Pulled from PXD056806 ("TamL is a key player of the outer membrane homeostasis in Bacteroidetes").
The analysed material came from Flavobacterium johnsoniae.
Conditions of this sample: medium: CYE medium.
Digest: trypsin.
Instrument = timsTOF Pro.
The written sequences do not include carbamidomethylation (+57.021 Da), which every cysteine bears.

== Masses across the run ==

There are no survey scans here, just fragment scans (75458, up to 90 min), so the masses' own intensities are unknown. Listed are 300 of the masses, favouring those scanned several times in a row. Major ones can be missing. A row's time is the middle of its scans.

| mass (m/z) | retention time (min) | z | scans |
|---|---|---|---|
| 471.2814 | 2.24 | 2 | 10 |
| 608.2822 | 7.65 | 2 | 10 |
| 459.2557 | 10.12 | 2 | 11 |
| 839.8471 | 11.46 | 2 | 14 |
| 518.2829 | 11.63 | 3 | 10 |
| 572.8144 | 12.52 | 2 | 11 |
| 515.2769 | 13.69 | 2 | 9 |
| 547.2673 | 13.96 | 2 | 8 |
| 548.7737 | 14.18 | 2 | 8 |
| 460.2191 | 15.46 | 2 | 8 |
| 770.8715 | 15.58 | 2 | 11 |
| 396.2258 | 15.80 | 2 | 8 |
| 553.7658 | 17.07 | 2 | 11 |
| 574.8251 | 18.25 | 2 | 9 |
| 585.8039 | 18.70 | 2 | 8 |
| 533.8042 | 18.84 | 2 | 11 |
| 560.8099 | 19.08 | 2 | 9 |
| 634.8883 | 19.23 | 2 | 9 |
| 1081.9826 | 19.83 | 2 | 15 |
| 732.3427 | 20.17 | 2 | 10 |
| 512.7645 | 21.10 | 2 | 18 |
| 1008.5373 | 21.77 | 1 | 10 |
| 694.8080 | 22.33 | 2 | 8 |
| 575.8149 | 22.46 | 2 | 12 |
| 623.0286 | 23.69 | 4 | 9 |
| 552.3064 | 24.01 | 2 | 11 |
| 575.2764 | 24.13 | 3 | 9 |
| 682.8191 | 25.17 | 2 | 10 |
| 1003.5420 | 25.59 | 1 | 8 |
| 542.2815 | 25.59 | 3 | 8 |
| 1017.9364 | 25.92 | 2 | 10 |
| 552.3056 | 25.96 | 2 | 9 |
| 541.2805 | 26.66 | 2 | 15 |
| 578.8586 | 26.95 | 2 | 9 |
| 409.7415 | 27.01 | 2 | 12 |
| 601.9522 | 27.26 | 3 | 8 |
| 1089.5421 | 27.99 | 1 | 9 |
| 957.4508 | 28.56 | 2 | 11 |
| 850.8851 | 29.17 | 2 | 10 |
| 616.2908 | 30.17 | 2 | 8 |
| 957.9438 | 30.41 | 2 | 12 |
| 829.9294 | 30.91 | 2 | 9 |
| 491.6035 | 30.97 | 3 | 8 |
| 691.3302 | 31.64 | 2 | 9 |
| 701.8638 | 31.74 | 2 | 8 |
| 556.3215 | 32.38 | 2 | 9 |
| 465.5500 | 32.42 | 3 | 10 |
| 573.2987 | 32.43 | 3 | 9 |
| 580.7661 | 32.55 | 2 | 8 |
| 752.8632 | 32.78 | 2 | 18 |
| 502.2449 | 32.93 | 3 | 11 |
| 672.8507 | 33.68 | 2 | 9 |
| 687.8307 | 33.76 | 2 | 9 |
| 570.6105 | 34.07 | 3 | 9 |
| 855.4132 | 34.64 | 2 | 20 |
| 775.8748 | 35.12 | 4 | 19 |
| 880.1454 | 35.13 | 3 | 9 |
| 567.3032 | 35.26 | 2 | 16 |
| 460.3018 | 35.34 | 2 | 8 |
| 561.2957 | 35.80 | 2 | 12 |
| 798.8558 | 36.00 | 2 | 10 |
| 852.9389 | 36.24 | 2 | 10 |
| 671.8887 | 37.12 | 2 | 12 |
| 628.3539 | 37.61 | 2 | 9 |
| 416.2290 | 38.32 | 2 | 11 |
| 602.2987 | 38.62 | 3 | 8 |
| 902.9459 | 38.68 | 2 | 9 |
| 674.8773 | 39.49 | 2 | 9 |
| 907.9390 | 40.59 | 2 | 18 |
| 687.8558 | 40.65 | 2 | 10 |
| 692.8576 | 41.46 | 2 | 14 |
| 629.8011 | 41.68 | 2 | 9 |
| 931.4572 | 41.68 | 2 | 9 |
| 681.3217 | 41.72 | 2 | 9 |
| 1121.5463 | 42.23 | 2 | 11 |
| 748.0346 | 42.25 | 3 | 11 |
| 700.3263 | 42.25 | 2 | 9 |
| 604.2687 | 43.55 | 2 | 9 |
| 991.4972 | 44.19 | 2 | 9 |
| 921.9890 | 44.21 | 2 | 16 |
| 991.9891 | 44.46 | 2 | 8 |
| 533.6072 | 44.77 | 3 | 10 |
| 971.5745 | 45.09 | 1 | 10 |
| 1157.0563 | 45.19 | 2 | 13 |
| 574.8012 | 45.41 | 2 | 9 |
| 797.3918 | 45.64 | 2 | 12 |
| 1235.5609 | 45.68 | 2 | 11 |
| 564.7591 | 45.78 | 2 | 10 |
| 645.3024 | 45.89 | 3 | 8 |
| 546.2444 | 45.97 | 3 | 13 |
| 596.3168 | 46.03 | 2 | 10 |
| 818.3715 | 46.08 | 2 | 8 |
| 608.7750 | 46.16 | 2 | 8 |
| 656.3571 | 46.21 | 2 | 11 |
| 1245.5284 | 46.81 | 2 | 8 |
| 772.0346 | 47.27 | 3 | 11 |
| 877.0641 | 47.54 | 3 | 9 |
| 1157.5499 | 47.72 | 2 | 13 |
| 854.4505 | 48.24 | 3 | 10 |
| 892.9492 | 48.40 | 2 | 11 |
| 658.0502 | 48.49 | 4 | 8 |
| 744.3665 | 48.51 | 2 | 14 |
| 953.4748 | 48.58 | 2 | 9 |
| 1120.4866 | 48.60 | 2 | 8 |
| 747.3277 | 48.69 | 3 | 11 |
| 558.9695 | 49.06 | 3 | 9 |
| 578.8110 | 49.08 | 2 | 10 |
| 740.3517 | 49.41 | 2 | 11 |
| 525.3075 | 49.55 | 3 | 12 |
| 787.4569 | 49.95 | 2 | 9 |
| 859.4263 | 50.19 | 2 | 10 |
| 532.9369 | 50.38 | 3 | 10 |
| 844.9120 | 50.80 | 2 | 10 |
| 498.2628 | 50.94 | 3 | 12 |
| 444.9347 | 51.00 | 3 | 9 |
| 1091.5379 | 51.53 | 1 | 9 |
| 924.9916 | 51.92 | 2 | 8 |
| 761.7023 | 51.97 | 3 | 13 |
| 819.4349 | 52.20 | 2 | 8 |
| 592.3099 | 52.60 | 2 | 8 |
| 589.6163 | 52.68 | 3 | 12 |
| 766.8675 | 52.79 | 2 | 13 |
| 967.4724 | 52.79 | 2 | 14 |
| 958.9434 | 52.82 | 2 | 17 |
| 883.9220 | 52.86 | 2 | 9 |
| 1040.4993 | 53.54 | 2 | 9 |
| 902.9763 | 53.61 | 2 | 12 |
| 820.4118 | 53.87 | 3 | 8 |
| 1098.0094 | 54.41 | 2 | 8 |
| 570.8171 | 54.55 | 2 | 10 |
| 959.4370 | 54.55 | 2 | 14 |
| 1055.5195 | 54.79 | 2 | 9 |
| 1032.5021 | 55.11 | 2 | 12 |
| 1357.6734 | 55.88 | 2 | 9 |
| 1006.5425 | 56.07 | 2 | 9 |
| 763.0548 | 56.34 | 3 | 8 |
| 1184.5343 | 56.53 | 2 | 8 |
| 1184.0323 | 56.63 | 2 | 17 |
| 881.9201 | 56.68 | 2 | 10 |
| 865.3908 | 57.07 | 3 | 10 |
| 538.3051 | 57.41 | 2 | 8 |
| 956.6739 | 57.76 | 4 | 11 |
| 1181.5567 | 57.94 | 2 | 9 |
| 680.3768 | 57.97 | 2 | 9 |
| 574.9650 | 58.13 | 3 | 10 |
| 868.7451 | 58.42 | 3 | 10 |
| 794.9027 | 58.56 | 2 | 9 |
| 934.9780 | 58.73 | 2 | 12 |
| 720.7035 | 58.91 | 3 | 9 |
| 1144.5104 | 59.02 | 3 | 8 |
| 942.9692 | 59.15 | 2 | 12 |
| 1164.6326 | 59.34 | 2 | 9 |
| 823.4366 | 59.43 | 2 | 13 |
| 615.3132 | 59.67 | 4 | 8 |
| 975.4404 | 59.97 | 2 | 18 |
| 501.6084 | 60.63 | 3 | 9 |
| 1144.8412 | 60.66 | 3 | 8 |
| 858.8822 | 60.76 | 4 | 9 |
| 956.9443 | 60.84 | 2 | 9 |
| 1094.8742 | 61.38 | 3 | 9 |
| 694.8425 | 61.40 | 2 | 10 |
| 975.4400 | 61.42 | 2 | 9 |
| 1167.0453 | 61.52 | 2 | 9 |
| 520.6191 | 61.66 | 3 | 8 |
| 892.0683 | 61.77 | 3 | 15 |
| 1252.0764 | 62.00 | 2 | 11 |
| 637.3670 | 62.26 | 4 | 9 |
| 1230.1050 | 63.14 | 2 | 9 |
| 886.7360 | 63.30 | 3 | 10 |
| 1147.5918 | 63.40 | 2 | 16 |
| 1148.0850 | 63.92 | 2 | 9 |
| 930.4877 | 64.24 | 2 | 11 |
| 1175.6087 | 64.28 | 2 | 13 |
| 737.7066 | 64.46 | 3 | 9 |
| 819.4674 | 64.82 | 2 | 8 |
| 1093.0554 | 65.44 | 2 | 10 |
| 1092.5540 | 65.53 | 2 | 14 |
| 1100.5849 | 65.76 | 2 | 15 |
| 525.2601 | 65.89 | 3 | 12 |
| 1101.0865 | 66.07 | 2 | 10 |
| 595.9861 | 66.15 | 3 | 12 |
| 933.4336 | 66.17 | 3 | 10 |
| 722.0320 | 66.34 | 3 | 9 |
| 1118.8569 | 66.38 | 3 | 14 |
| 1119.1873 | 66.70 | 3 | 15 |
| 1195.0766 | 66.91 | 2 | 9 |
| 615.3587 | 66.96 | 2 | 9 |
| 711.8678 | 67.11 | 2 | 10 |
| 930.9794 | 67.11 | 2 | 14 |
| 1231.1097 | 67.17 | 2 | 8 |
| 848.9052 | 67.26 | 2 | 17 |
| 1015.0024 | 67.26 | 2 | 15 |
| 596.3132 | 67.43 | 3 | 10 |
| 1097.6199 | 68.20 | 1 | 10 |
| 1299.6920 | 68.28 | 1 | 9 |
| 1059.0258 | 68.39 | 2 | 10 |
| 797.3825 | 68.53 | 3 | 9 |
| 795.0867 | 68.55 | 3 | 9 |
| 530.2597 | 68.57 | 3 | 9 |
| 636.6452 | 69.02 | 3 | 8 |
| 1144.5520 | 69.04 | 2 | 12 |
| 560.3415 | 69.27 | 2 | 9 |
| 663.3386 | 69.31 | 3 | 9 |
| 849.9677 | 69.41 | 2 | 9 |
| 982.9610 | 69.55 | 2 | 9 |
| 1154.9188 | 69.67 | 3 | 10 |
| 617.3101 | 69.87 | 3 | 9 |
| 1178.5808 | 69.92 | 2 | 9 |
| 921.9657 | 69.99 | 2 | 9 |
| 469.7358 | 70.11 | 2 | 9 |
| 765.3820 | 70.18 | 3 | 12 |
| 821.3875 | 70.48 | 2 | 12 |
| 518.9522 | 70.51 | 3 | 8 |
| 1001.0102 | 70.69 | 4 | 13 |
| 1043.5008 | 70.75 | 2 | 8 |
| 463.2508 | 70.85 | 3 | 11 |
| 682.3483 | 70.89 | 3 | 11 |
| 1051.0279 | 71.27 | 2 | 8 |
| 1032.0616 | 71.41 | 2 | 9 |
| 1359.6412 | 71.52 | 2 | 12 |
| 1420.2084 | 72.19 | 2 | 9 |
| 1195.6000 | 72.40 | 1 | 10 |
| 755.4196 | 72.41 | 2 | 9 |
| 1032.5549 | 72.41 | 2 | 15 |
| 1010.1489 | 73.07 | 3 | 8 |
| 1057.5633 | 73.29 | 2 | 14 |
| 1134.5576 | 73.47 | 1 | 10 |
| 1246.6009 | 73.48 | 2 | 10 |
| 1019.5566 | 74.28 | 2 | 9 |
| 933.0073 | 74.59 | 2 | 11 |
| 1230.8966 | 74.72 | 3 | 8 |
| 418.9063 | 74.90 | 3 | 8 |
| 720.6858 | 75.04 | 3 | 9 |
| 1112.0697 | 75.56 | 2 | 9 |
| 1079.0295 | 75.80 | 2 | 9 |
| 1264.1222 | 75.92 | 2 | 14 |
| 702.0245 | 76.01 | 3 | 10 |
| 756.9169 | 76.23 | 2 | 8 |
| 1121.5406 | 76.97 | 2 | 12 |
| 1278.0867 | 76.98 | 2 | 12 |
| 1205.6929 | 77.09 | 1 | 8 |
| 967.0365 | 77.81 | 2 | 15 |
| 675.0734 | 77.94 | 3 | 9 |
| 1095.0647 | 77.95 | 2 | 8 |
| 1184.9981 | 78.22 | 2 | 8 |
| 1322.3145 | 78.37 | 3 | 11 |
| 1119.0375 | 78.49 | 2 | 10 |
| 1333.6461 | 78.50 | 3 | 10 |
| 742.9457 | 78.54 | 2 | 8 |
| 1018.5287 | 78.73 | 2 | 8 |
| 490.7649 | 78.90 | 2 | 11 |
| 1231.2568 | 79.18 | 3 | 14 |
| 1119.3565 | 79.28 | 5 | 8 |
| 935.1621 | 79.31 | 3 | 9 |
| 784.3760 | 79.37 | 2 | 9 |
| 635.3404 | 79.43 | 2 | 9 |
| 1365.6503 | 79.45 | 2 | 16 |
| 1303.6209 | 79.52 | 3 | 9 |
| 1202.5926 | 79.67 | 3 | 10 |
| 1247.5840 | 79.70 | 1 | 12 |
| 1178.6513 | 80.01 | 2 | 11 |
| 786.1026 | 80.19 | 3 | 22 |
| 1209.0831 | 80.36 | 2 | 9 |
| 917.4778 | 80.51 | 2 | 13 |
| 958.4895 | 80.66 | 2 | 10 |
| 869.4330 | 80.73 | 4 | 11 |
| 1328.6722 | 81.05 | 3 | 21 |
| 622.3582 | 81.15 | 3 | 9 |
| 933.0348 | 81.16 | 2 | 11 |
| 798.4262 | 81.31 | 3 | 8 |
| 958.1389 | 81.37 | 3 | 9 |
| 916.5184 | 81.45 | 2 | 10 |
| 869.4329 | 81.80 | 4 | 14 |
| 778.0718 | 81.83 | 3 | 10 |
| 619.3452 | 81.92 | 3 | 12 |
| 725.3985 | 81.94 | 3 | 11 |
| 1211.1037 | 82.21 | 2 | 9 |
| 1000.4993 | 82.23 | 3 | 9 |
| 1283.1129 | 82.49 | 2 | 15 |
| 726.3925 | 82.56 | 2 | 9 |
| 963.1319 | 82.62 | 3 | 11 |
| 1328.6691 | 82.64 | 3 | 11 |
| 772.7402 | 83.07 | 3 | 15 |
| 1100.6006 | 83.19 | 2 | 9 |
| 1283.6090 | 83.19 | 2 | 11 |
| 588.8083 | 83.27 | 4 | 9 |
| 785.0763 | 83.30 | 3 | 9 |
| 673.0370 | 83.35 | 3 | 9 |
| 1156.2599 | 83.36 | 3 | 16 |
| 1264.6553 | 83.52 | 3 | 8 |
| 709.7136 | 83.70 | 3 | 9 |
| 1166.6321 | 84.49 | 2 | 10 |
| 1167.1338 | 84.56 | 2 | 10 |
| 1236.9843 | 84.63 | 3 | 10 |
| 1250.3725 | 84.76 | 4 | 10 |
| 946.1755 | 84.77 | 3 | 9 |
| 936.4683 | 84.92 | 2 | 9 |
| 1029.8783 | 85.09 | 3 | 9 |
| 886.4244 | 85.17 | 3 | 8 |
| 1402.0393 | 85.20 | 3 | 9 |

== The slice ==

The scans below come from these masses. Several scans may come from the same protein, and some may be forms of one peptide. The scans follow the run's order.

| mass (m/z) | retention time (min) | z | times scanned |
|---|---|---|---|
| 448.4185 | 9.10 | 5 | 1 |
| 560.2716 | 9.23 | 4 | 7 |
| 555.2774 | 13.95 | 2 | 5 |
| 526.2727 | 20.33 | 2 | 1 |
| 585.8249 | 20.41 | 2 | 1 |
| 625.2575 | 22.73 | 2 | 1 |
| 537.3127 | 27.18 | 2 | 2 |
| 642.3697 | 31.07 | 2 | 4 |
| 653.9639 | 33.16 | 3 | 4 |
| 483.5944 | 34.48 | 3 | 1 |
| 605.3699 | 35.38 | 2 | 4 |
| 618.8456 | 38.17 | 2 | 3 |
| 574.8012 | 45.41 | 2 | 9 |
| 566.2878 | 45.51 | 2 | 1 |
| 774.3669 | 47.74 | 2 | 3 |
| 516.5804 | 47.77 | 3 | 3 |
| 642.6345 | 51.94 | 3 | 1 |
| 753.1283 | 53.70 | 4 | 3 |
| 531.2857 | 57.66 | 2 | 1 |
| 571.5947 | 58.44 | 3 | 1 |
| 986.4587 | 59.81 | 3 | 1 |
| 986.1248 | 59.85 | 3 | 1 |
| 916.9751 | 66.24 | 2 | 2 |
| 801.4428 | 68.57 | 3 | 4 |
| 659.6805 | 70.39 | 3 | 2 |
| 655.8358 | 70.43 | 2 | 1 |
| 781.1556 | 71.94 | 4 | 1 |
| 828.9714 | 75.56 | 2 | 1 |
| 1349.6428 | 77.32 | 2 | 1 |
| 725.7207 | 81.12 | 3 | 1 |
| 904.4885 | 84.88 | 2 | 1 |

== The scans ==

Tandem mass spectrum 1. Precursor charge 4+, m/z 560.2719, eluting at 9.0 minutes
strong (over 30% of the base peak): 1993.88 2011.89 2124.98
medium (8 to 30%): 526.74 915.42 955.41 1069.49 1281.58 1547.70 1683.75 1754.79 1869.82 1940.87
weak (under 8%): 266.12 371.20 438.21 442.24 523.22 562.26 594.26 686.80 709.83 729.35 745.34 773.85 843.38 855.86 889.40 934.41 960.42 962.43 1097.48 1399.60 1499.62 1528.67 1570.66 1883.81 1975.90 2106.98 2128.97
Peaks accounted for: 266.12 [internal-AHG], 371.20 [y_3], 442.24 [y_4], 526.74 [y_10^2], 562.26 [y_11^2], 709.83 [y_14^2], 729.35 [y_7], 745.34 [y_15^2], 773.85 [y_16^2], 915.42 [y_9], 1281.58 [y_13], 1528.67 [y_16-H2O], 1683.75 [y_17], 1754.79 [y_18], 1869.82 [y_19], 1940.87 [y_20], 1993.88 [y_21-H2O], 2011.89 [y_21], 2106.98 [y_22-H2O], 2124.98 [y_22]
Top candidate: ILAADAHGAHGTAHGESAEASHK
ID confidence: 0.99
Source protein: Quinol:cytochrome c oxidoreductase quinone-binding subunit 2 (SAMN05444388_101276, A0A1M6RC66)

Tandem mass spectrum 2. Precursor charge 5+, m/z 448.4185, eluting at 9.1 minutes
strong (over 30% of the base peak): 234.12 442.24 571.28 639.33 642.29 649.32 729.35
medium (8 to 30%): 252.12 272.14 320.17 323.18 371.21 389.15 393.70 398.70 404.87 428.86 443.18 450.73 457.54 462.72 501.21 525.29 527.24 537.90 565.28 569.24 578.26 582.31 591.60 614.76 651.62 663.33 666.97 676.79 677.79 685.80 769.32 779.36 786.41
Same neutral mass as scan 1, at another charge and at about the same time. The peaks in common include scan 1's y_3, y_4 and y_7.
Peaks accounted for: 371.21 [y_3], 442.24 [y_4], 571.28 [y_5], 729.35 [y_7]
Top candidate: ILAADAHGAHGTAHGESAEASHK
ID confidence: 0.60
Source protein: Quinol:cytochrome c oxidoreductase quinone-binding subunit 2 (SAMN05444388_101276, A0A1M6RC66), if the peptide is right

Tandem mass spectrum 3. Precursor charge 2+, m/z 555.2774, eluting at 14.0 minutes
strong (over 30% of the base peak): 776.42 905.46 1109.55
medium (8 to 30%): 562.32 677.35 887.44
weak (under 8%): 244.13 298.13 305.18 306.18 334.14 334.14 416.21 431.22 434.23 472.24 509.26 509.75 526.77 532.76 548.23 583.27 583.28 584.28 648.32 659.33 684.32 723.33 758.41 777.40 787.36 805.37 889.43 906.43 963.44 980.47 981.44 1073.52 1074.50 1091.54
Peaks accounted for: 244.13 [internal-DK], 305.18 [y_3], 334.14 [b_3], 416.21 [y_4-H2O], 434.23 [y_4], 472.24 [internal-EVDK], 526.77 [y_9^2], 548.23 [b_5], 562.32 [y_5], 659.33 [y_6-H2O], 677.35 [y_6], 758.41 [y_7-H2O], 776.42 [y_7], 787.36 [b_7-H2O], 805.37 [b_7], 887.44 [y_8-H2O], 905.46 [y_8], 906.43 [b_8], 963.44 [b_9], 1109.55 [p]
Top candidate: GFEVDKETGK
ID confidence: 0.99
Source protein: GldM (gldM, Q5EGM3)

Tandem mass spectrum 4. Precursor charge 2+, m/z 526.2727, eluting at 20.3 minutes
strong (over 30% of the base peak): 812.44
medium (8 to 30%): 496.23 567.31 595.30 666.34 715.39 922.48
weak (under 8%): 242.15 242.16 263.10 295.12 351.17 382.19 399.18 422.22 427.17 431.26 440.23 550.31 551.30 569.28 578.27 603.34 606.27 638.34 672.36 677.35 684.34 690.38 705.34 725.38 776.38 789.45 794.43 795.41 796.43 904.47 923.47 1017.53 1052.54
Peaks accounted for: 263.10 [b_2], 603.34 [y_5], 672.36 [y_6-H2O], 690.38 [y_6], 789.45 [y_7], 904.47 [y_8]
Top candidate: FDVSDVKNK
ID confidence: 0.90
Source protein: GldM (gldM, Q5EGM3)

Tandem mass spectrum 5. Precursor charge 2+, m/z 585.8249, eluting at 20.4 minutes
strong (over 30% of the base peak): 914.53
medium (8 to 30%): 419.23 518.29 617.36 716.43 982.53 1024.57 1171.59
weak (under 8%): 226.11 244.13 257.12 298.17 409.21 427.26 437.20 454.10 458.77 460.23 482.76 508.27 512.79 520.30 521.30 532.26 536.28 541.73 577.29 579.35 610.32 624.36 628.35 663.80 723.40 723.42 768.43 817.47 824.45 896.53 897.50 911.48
Peaks accounted for: 244.13 [y_2-NH3], 257.12 [b_3], 298.17 [internal-PTV], 419.23 [y_4], 512.79 [y_10-H2O^2], 518.29 [y_5], 536.28 [b_6-H2O], 617.36 [y_6], 716.43 [y_7], 817.47 [y_8], 896.53 [y_9-H2O], 897.50 [y_9-NH3], 914.53 [y_9], 1024.57 [y_10-H2O]
Top candidate: AGQPTVVVTGNK
ID confidence: 0.99
Source protein: GldM (gldM, Q5EGM3)

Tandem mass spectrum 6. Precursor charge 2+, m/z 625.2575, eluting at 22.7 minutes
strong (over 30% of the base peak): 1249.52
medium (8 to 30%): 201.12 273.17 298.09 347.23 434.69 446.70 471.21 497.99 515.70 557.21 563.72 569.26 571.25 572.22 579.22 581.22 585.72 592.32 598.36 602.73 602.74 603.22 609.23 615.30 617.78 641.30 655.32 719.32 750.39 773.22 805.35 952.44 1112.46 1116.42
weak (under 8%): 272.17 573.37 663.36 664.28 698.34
Peaks accounted for: 298.09 [b_2], 805.35 [y_6], 952.44 [y_7], 1112.46 [y_8], 1249.52 [p]
Top candidate: HCFYTAYCK
ID confidence: 0.90
Source protein: Metal dependent phosphohydrolase (Fjoh_4472, A5FBE2)

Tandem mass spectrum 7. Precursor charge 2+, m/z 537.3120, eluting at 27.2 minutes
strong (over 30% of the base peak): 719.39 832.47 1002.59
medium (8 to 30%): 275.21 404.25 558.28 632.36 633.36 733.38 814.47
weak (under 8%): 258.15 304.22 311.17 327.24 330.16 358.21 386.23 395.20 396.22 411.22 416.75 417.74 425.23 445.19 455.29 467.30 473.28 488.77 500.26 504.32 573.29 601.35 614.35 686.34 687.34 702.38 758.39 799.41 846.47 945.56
Peaks accounted for: 258.15 [internal-EK], 275.21 [y_2], 404.25 [y_3], 416.75 [y_7^2], 445.19 [internal-SEVE], 473.28 [y_8^2], 614.35 [y_5-H2O], 632.36 [y_5], 702.38 [y_6-NH3], 719.39 [y_6], 799.41 [b_8], 814.47 [y_7-H2O], 832.47 [y_7], 945.56 [y_8], 1002.59 [y_9]
Top candidate: AGIISEVEKK
ID confidence: 0.99
Source protein: GldM (gldM, Q5EGM3)

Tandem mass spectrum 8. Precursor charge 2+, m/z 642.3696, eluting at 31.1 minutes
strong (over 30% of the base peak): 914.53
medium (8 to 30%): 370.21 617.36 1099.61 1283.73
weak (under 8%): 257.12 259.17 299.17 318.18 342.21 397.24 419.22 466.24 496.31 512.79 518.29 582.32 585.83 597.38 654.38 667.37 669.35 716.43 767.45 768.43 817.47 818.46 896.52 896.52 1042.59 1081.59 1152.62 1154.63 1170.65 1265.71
Compared with scan 5, the neutral mass is about 113.09 Da heavier. Recurring here: that scan's y_4, y_5, y_6, y_7, y_8 and y_9. Moved by the same mass: that scan's b_3 to 370.21 (b_4 here).
Peaks accounted for: 257.12 [internal-AGQ], 318.18 [y_3], 342.21 [a_4], 370.21 [b_4], 397.24 [internal-PTVV], 419.22 [y_4], 496.31 [internal-PTVVV], 512.79 [y_10-H2O^2], 518.29 [y_5], 585.83 [y_12^2], 617.36 [y_6], 667.37 [b_7], 716.43 [y_7], 817.47 [y_8], 896.52 [y_9-H2O], 914.53 [y_9], 1042.59 [y_10], 1081.59 [y_11-H2O], 1099.61 [y_11], 1170.65 [y_12], 1283.73 [p]
Top candidate: IAGQPTVVVTGNK
ID confidence: 0.99
Source protein: GldM (gldM, Q5EGM3)

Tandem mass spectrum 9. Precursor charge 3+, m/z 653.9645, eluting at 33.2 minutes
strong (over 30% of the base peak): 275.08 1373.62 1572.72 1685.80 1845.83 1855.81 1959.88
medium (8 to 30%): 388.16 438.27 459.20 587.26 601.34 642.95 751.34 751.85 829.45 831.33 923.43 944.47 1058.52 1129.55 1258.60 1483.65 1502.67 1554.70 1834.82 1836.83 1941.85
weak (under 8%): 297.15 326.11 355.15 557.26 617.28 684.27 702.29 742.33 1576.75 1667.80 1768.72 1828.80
Peaks accounted for: 275.08 [b_2], 388.16 [b_3], 438.27 [y_3], 459.20 [b_4], 587.26 [b_5], 601.34 [y_4], 684.27 [b_6-H2O], 702.29 [b_6], 742.33 [y_12-H2O^2], 751.34 [y_12^2], 751.85 [y_12^2 isotope], 829.45 [y_6], 831.33 [b_7], 923.43 [y_15^2], 944.47 [y_7], 1058.52 [y_8], 1129.55 [y_9], 1258.60 [y_10], 1373.62 [y_11], 1554.70 [y_13-H2O], 1572.72 [y_13], 1667.80 [y_14-H2O], 1685.80 [y_14], 1828.80 [y_15-NH3], 1845.83 [y_15], 1959.88 [p]
Top candidate: NCLAQDEANDDLYYKK
ID confidence: 0.99
Source protein: Quinol:cytochrome c oxidoreductase quinone-binding subunit 2 (SAMN05444388_101276, A0A1M6RC66)

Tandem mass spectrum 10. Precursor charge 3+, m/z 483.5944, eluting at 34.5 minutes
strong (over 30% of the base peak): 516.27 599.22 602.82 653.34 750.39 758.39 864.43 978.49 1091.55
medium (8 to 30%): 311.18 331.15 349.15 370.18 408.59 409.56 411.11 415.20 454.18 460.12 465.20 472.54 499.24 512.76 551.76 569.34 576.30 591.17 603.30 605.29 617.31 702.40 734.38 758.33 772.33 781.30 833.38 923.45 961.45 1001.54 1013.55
Peaks accounted for: 516.27 [y_5], 602.82 [y_11^2], 653.34 [y_6], 750.39 [y_7], 864.43 [y_8], 961.45 [y_9-NH3], 978.49 [y_9], 1091.55 [y_10]
Top candidate: MIIINNPHNPTGK
ID confidence: 0.99
Source protein: 2-keto-4-methylthiobutyrate aminotransferase (Fjoh_0009, A5FP16)

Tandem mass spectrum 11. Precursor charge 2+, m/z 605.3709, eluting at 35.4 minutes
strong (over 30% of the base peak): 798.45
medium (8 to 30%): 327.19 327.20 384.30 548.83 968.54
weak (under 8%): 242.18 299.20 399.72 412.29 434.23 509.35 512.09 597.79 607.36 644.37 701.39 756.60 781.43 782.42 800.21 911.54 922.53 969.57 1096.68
Peaks accounted for: 242.18 [b_2], 299.20 [b_3], 384.30 [a_4], 399.72 [y_8^2], 412.29 [b_4], 509.35 [b_5], 548.83 [y_11^2], 644.37 [y_6], 701.39 [y_7], 781.43 [y_8-NH3], 798.45 [y_8], 911.54 [y_9], 922.53 [b_10], 968.54 [y_10]
Top candidate: IKGIPGPTGTIR
ID confidence: 0.99
Source protein: GldM (gldM, Q5EGM3)

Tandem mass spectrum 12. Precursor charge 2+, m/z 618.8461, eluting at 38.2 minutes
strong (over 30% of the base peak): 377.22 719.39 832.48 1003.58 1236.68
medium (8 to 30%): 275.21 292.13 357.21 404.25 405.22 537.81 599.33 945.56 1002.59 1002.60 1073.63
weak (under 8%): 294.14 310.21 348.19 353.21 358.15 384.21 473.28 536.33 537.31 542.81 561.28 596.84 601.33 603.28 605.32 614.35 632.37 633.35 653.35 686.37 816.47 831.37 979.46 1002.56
Relative to scan 7, this peptide measures about 163.07 Da heavier. Shared peaks include scan 7's y_2, y_3, y_5, y_6, y_7, y_8, y_8^2 and y_9.
Peaks accounted for: 275.21 [y_2], 292.13 [b_3], 377.22 [a_4], 404.25 [y_3], 405.22 [b_4], 473.28 [y_8^2], 537.31 [y_10^2], 605.32 [b_6], 614.35 [y_5-H2O], 632.37 [y_5], 719.39 [y_6], 832.48 [y_7], 945.56 [y_8], 1002.59 [y_9], 1073.63 [y_10], 1236.68 [p]
Top candidate: YAGIISEVEKK
ID confidence: 0.99
Source protein: GldM (gldM, Q5EGM3)

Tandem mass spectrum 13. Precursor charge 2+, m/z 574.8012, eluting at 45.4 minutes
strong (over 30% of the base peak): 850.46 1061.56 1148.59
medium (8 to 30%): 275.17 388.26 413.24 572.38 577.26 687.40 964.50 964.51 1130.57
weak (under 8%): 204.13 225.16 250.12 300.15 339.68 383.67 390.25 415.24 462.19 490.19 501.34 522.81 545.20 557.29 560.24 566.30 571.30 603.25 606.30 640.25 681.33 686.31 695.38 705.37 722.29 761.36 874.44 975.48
Peaks accounted for: 204.13 [y_2], 275.17 [y_3], 300.15 [internal-DAI], 388.26 [y_4], 413.24 [internal-DAII], 462.19 [b_4], 501.34 [y_5], 572.38 [y_6], 687.40 [y_7], 761.36 [b_7], 850.46 [y_8], 874.44 [b_8], 964.51 [y_9], 1061.56 [y_10], 1148.59 [p]
Top candidate: SPNYDAIIAGK
ID confidence: 0.99
Source protein: Quinol:cytochrome c oxidoreductase quinone-binding subunit 2 (SAMN05444388_101276, A0A1M6RC66)

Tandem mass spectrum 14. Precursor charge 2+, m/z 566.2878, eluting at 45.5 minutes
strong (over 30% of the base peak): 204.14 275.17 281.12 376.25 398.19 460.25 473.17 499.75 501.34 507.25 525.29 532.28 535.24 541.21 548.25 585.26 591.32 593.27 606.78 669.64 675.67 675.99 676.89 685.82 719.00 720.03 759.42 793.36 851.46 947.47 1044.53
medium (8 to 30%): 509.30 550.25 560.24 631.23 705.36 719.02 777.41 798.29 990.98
Against scan 13, this peptide measures about 17.03 Da lighter. The peaks in common include that scan's y_2, y_3 and y_5. Moved by the same mass: scan 13's y_9 to 947.47, y_10 to 1044.53.
Peaks accounted for: 204.14 [y_2], 275.17 [y_3], 501.34 [y_5], 631.23 [b_6], 947.47 [y_9], 1044.53 [y_10]
Top candidate: SPN(-17.03)YDAIIAGK
ID confidence: 0.55
Source protein: Quinol:cytochrome c oxidoreductase quinone-binding subunit 2 (SAMN05444388_101276, A0A1M6RC66), if the peptide is right

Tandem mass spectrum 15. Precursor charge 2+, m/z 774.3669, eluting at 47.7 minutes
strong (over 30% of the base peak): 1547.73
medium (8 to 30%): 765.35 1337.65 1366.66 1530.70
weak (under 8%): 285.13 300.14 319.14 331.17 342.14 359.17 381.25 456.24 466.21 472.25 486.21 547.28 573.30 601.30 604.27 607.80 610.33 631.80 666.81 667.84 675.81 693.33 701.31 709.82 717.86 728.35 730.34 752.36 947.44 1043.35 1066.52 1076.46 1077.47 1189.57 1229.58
Peaks accounted for: 319.14 [y_2], 331.17 [a_3], 342.14 [b_3-NH3], 359.17 [b_3], 466.21 [y_3], 472.25 [b_4], 573.30 [a_5], 601.30 [b_5], 730.34 [b_6], 765.35 [p-H2O^2], 947.44 [y_7], 1076.46 [y_8], 1189.57 [y_9], 1229.58 [b_10], 1366.66 [b_11], 1547.73 [p]
Top candidate: NPFIEESKHFHY
ID confidence: 0.99
Source protein: Quinol:cytochrome c oxidoreductase quinone-binding subunit 2 (SAMN05444388_101276, A0A1M6RC66)

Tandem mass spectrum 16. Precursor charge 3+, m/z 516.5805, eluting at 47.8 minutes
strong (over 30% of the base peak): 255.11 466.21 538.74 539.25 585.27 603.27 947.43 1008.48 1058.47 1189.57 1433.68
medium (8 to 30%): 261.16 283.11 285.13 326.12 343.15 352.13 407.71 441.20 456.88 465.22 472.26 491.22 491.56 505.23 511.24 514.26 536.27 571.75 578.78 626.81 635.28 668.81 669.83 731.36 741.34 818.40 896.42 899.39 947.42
Same neutral mass as scan 15, in a different charge state and at about the same time. Shared peaks include scan 15's b_4, y_3, y_7 and y_9.
Peaks accounted for: 465.22 [y_7-H2O^2], 466.21 [y_3], 472.26 [b_4], 538.74 [y_8^2], 603.27 [y_4], 668.81 [y_10^2], 731.36 [y_5], 818.40 [y_6], 947.43 [y_7], 1058.47 [y_8-H2O], 1189.57 [y_9], 1433.68 [y_11]
Top candidate: NPFIEESKHFHY
ID confidence: 0.99
Source protein: Quinol:cytochrome c oxidoreductase quinone-binding subunit 2 (SAMN05444388_101276, A0A1M6RC66)

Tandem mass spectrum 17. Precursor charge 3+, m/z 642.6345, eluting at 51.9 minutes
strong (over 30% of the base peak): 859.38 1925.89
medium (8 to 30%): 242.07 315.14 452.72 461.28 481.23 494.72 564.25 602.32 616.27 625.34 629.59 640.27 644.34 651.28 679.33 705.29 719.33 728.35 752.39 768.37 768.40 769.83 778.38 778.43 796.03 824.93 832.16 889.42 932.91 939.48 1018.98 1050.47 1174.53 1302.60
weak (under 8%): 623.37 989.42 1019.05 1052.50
Peaks accounted for: 461.28 [y_4], 494.72 [b_8^2], 728.35 [b_6], 752.39 [y_6], 859.38 [b_7], 1174.53 [b_9], 1925.89 [p]
Top candidate: GRWDVNMEWQYEGKK
ID confidence: 0.90
Source protein: Cytochrome C oxidase Cbb3 (Fjoh_2540, A5FGU4)

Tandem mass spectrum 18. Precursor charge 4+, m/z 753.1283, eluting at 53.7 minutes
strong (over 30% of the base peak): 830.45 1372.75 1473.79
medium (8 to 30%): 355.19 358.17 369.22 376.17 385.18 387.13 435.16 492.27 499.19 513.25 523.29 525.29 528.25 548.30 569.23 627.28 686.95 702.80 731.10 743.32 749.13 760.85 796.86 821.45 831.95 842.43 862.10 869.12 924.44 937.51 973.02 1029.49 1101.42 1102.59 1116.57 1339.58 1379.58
Peaks accounted for: 821.45 [y_16-H2O^2], 830.45 [y_16^2], 937.51 [y_18^2], 973.02 [y_19^2], 1116.57 [y_22^2], 1372.75 [y_13], 1473.79 [y_14]
Top candidate: YNMSPGQGTEATISVTGTLPNGDKVTDKK
ID confidence: 0.60
Source protein: GldM (gldM, Q5EGM3), if the peptide is right

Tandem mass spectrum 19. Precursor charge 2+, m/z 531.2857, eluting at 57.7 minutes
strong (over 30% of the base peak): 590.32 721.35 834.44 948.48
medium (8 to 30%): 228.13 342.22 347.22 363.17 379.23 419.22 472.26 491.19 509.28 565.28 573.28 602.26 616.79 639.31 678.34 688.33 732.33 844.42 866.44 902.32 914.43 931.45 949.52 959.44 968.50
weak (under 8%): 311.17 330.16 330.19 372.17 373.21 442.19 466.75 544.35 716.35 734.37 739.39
Peaks accounted for: 228.13 [b_2], 347.22 [y_3], 472.26 [b_4], 573.28 [y_5-NH3], 590.32 [y_5], 721.35 [y_6], 834.44 [y_7], 931.45 [y_8-NH3], 948.48 [y_8]
Top candidate: INLMNELSK
ID confidence: 0.99
Source protein: Signal recognition particle receptor FtsY (ftsY, A0A1M6WQJ9)

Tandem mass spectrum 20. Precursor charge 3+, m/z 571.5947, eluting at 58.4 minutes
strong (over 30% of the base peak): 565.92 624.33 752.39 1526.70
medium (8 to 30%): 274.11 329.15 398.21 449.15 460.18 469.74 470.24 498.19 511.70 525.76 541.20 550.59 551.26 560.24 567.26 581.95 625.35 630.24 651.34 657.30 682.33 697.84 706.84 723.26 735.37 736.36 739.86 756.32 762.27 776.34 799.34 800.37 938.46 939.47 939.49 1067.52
Peaks accounted for: 274.11 [a_2], 329.15 [internal-DVN], 460.18 [internal-DVNM], 469.74 [y_7^2], 470.24 [y_7^2 isotope], 498.19 [b_4-NH3], 525.76 [y_8-NH3^2], 565.92 [p-NH3^3], 624.33 [y_5], 735.37 [y_6-NH3], 752.39 [y_6], 938.46 [y_7], 1067.52 [y_8], 1526.70 [y_12]
Top candidate: WDVNMEWQYEGKK
ID confidence: 0.90
Source protein: Cytochrome C oxidase Cbb3 (Fjoh_2540, A5FGU4)

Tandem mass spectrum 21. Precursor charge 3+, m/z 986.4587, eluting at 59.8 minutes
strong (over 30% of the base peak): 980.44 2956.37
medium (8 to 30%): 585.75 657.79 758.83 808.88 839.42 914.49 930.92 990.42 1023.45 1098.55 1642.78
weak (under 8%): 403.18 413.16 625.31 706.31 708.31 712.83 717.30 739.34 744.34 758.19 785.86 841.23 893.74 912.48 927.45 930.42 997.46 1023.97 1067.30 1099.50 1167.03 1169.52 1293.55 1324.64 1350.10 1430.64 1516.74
Peaks accounted for: 413.16 [b_4], 625.31 [b_6], 706.31 [b_14-H2O^2], 712.83 [y_13-NH3^2], 758.83 [b_15^2], 839.42 [b_8], 912.48 [y_8], 930.92 [b_18^2], 980.44 [p-H2O^3], 1023.45 [b_20^2], 1167.03 [y_22^2], 1169.52 [b_22^2], 1324.64 [y_12-H2O], 1642.78 [y_16]
Top candidate: SGMHIVN(+0.98)VTQCSGGSVNMGQYETSTALK
ID confidence: 0.85
Source protein: asparaginase (SAMN05444388_101669, A0A1M5H2C4)

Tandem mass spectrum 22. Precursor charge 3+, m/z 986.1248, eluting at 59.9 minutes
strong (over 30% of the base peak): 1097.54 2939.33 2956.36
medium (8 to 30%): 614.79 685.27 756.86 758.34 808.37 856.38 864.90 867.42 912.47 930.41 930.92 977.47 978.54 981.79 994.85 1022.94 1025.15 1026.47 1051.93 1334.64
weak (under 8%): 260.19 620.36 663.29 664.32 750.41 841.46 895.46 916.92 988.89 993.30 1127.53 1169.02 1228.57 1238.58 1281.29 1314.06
Compared with scan 21, the neutral mass is about 1.00 Da lighter. The peaks in common include scan 21's y_8. Shifted by that mass, divided by the ion's charge: scan 21's b_15^2 to 758.34, b_18^2 to 930.41, b_20^2 to 1022.94, b_22^2 to 1169.02.
Peaks accounted for: 260.19 [y_2], 614.79 [y_11^2], 620.36 [y_6], 663.29 [y_12-NH3^2], 758.34 [b_15^2], 856.38 [b_17-NH3^2], 864.90 [b_17^2], 912.47 [y_8], 930.41 [b_18^2], 930.92 [b_18^2 isotope], 1022.94 [b_20^2], 1097.54 [y_10], 1169.02 [b_22^2], 1228.57 [y_11], 2956.36 [p]
Top candidate: SGMHIVNVTQCSGGSVNMGQYETSTALK
ID confidence: 0.60
Source protein: asparaginase (SAMN05444388_101669, A0A1M5H2C4), if the peptide is right

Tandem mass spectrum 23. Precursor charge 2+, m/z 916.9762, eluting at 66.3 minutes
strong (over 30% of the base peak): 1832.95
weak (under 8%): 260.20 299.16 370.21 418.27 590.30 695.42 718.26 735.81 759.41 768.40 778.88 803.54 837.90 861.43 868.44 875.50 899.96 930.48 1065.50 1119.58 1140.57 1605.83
Peaks accounted for: 260.20 [y_2], 370.21 [b_4], 418.27 [y_4], 778.88 [b_14-NH3^2], 861.43 [b_8], 1119.58 [y_9], 1605.83 [y_14], 1832.95 [p]
Top candidate: VQAASKEFYDYIGTLK
ID confidence: 0.90
Source protein: GldM (gldM, Q5EGM3)

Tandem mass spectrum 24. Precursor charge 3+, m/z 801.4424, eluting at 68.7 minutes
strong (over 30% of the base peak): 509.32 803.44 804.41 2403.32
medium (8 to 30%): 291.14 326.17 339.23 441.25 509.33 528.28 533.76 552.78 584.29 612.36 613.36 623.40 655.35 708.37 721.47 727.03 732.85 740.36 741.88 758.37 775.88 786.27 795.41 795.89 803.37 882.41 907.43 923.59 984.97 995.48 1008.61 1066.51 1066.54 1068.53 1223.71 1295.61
Peaks accounted for: 509.32 [y_4], 533.76 [b_9^2], 612.36 [y_11^2], 721.47 [y_6], 732.85 [b_13-NH3^2], 775.88 [b_14-H2O^2], 882.41 [b_7], 995.48 [b_8], 1008.61 [y_9], 1066.51 [b_9], 1223.71 [y_11]
Top candidate: KFDFDTQIALTNSSIVIPHKK
ID confidence: 0.90
Source protein: Cytochrome C oxidase Cbb3 (Fjoh_2540, A5FGU4)

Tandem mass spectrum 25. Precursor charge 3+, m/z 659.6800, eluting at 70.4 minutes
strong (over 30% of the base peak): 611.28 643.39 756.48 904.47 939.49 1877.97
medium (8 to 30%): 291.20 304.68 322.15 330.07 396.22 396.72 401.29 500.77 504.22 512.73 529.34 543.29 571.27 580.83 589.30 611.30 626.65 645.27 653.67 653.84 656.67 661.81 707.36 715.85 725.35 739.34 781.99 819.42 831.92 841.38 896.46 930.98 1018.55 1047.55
Peaks accounted for: 401.29 [y_3], 500.77 [y_8^2], 529.34 [y_4], 611.28 [b_11^2], 643.39 [y_5], 653.67 [p-H2O^3], 715.85 [b_13-H2O^2], 756.48 [y_6], 819.42 [b_7], 930.98 [y_16-NH3^2], 939.49 [y_16^2], 1877.97 [y_16]
Top candidate: VAEDKYLGTDELNQILR
ID confidence: 0.90
Source protein: Signal recognition particle receptor FtsY (ftsY, A0A1M6WQJ9)

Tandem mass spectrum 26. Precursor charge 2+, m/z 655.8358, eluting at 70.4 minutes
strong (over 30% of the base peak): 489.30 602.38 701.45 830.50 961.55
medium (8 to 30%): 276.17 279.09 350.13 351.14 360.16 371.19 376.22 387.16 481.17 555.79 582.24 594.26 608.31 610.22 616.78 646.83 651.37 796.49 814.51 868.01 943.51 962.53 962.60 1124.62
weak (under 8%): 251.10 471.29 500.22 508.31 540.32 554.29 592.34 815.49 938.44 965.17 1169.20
Peaks accounted for: 350.13 [b_3], 360.16 [internal-MEV], 376.22 [y_3], 471.29 [y_4-H2O], 481.17 [b_4], 489.30 [y_4], 554.29 [y_9-NH3^2], 602.38 [y_5], 610.22 [b_5], 646.83 [p-H2O^2], 701.45 [y_6], 830.50 [y_7], 943.51 [y_8-H2O], 961.55 [y_8], 1124.62 [y_9]
Top candidate: ADYMEVLLTQK
ID confidence: 0.99
Source protein: RND efflux system, outer membrane lipoprotein, NodT family (Fjoh_4409, A5FBL1)

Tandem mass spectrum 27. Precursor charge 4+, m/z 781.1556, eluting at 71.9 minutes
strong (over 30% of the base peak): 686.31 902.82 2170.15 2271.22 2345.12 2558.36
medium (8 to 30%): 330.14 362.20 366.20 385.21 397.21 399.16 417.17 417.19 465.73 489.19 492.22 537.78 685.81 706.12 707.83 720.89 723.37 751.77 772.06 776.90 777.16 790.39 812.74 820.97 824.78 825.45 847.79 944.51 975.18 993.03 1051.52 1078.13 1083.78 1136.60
Peaks accounted for: 397.21 [internal-PADI], 399.16 [b_4-H2O], 417.17 [b_4], 776.90 [p-NH3^4], 993.03 [y_18-NH3^2], 2170.15 [y_20], 2271.22 [y_21], 2558.36 [y_24]
Top candidate: NSNTFSSITPADIHAGVPSQLLENRPDIK
ID confidence: 0.60
Source protein: RND efflux system, outer membrane lipoprotein, NodT family (Fjoh_4409, A5FBL1), if the peptide is right

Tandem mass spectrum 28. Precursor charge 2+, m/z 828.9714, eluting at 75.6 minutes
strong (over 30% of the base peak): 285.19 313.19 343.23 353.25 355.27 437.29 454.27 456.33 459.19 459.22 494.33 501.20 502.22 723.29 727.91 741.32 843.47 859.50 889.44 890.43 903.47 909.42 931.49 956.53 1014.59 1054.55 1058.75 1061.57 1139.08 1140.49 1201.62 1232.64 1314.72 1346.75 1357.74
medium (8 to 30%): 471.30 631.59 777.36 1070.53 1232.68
Peaks accounted for: 313.19 [b_4], 343.23 [y_3], 456.33 [y_4], 859.50 [y_7], 956.53 [y_8-H2O], 1061.57 [y_9], 1201.62 [b_12], 1314.72 [b_13]
Top candidate: GGVVIGISDQFQIPVK
ID confidence: 0.90
Source protein: Signal recognition particle receptor FtsY (ftsY, A0A1M6WQJ9)

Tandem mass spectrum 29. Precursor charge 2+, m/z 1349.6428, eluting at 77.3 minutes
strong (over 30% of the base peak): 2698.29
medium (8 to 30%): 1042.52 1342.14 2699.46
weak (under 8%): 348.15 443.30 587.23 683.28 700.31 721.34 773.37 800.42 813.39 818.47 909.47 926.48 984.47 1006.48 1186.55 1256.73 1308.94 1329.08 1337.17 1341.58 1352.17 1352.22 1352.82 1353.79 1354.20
Peaks accounted for: 587.23 [b_5], 683.28 [b_6-NH3], 700.31 [b_6], 813.39 [b_7], 909.47 [b_8-NH3], 926.48 [b_8], 2698.29 [p]
Top candidate: ENDEVIILDPSYDSYESPVLLCK
ID confidence: 0.60
Source protein: 2-keto-4-methylthiobutyrate aminotransferase (Fjoh_0009, A5FP16), if the peptide is right

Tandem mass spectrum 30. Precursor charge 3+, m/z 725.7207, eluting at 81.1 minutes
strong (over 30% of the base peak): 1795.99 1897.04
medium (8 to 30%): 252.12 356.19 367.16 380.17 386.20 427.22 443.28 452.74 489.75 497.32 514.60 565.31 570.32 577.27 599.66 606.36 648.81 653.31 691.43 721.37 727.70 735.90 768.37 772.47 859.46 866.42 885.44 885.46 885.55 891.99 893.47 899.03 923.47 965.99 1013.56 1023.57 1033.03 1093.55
Peaks accounted for: 356.19 [internal-NLQ], 443.28 [y_7^2], 772.47 [y_6], 885.55 [y_7], 1013.56 [y_17-H2O^2], 1795.99 [y_15], 1897.04 [y_16]
Top candidate: MFTPEDITNLQLIYHLVK
ID confidence: 0.60
Source protein: Transcriptional regulator (BKM63_10570, A0A1J7BTN7), if the peptide is right

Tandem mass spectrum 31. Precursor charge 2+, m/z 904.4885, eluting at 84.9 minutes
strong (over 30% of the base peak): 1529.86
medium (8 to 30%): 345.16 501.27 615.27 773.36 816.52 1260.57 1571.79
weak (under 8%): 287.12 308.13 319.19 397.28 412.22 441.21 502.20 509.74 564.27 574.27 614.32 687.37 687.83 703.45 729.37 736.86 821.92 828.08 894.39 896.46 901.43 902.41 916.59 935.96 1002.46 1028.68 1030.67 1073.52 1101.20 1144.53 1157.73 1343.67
Peaks accounted for: 319.19 [y_3], 397.28 [internal-IVLA], 502.20 [internal-PGMSE], 703.45 [y_7], 816.52 [y_8], 1028.68 [y_10], 1157.73 [y_11], 1529.86 [y_15]
Top candidate: MFPGMSEIVLASILATK
ID confidence: 0.90
Source protein: asparaginase (SAMN05444388_101669, A0A1M5H2C4)

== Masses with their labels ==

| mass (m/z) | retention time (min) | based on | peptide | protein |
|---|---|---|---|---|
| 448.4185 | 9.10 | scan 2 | ILAADAHGAHGTAHGESAEASHK (uncertain) | Quinol:cytochrome c oxidoreductase quinone-binding subunit 2 (A0A1M6RC66), if the peptide is right |
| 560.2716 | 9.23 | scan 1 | ILAADAHGAHGTAHGESAEASHK | Quinol:cytochrome c oxidoreductase quinone-binding subunit 2 (A0A1M6RC66) |
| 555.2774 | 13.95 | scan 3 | GFEVDKETGK | gldM |
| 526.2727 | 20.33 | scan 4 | FDVSDVKNK | gldM |
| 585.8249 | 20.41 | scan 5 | AGQPTVVVTGNK | gldM |
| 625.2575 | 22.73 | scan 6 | HCFYTAYCK | Metal dependent phosphohydrolase (A5FBE2) |
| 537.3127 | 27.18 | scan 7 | AGIISEVEKK | gldM |
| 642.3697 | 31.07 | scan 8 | IAGQPTVVVTGNK | gldM |
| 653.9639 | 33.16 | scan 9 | NCLAQDEANDDLYYKK | Quinol:cytochrome c oxidoreductase quinone-binding subunit 2 (A0A1M6RC66) |
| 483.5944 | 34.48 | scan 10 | MIIINNPHNPTGK | 2-keto-4-methylthiobutyrate aminotransferase (A5FP16) |
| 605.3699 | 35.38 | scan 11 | IKGIPGPTGTIR | gldM |
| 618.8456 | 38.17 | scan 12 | YAGIISEVEKK | gldM |
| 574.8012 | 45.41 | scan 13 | SPNYDAIIAGK | Quinol:cytochrome c oxidoreductase quinone-binding subunit 2 (A0A1M6RC66) |
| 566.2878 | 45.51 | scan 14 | SPN(-17.03)YDAIIAGK (uncertain) | Quinol:cytochrome c oxidoreductase quinone-binding subunit 2 (A0A1M6RC66), if the peptide is right |
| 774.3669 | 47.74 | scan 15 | NPFIEESKHFHY | Quinol:cytochrome c oxidoreductase quinone-binding subunit 2 (A0A1M6RC66) |
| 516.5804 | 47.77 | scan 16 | NPFIEESKHFHY | Quinol:cytochrome c oxidoreductase quinone-binding subunit 2 (A0A1M6RC66) |
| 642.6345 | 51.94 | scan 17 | GRWDVNMEWQYEGKK | Cytochrome C oxidase Cbb3 (A5FGU4) |
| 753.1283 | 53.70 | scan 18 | YNMSPGQGTEATISVTGTLPNGDKVTDKK (uncertain) | gldM, if the peptide is right |
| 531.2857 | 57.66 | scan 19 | INLMNELSK | ftsY |
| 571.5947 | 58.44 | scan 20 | WDVNMEWQYEGKK | Cytochrome C oxidase Cbb3 (A5FGU4) |
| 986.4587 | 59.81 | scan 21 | SGMHIVN(+0.98)VTQCSGGSVNMGQYETSTALK | asparaginase (A0A1M5H2C4) |
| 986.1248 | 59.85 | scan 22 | SGMHIVNVTQCSGGSVNMGQYETSTALK (uncertain) | asparaginase (A0A1M5H2C4), if the peptide is right |
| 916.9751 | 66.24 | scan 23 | VQAASKEFYDYIGTLK | gldM |
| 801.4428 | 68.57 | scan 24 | KFDFDTQIALTNSSIVIPHKK | Cytochrome C oxidase Cbb3 (A5FGU4) |
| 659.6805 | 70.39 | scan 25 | VAEDKYLGTDELNQILR | ftsY |
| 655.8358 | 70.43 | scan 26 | ADYMEVLLTQK | RND efflux system, outer membrane lipoprotein, NodT family (A5FBL1) |
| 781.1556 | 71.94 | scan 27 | NSNTFSSITPADIHAGVPSQLLENRPDIK (uncertain) | RND efflux system, outer membrane lipoprotein, NodT family (A5FBL1), if the peptide is right |
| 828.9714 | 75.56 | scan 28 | GGVVIGISDQFQIPVK | ftsY |
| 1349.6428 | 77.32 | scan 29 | ENDEVIILDPSYDSYESPVLLCK (uncertain) | 2-keto-4-methylthiobutyrate aminotransferase (A5FP16), if the peptide is right |
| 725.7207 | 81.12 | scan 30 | MFTPEDITNLQLIYHLVK (uncertain) | Transcriptional regulator (A0A1J7BTN7), if the peptide is right |
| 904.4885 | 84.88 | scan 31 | MFPGMSEIVLASILATK | asparaginase (A0A1M5H2C4) |

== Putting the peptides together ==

- Scans 1, 9, 13, 15 and 16: 4 peptides of Quinol:cytochrome c oxidoreductase quinone-binding subunit 2 (SAMN05444388_101276, A0A1M6RC66). These scans cover residues 40-62, 187-197, 227-242 and 453-464 of its 464 residues. Scans 2 and 14 may belong here too.
- Scans 3, 4, 5, 7, 8, 11, 12 and 23: 8 peptides of GldM (gldM, Q5EGM3). These scans cover residues 82-97, 103-112, 161-180, 404-415 and 455-467 of its 513 residues. Scan 18 may belong here too.
- Scans 17, 20 and 24: 3 peptides of Cytochrome C oxidase Cbb3 (Fjoh_2540, A5FGU4). These scans cover residues 101-121 and 125-139 of its 149 residues.
- Scans 19, 25 and 28: 3 peptides of Signal recognition particle receptor FtsY (ftsY, A0A1M6WQJ9). These scans cover residues 74-90, 214-222 and 277-292 of its 317 residues.
- Scans 21 and 31: 2 peptides of asparaginase (SAMN05444388_101669, A0A1M5H2C4). These scans cover residues 223-239 and 270-297 of its 343 residues. Scan 22 may belong here too.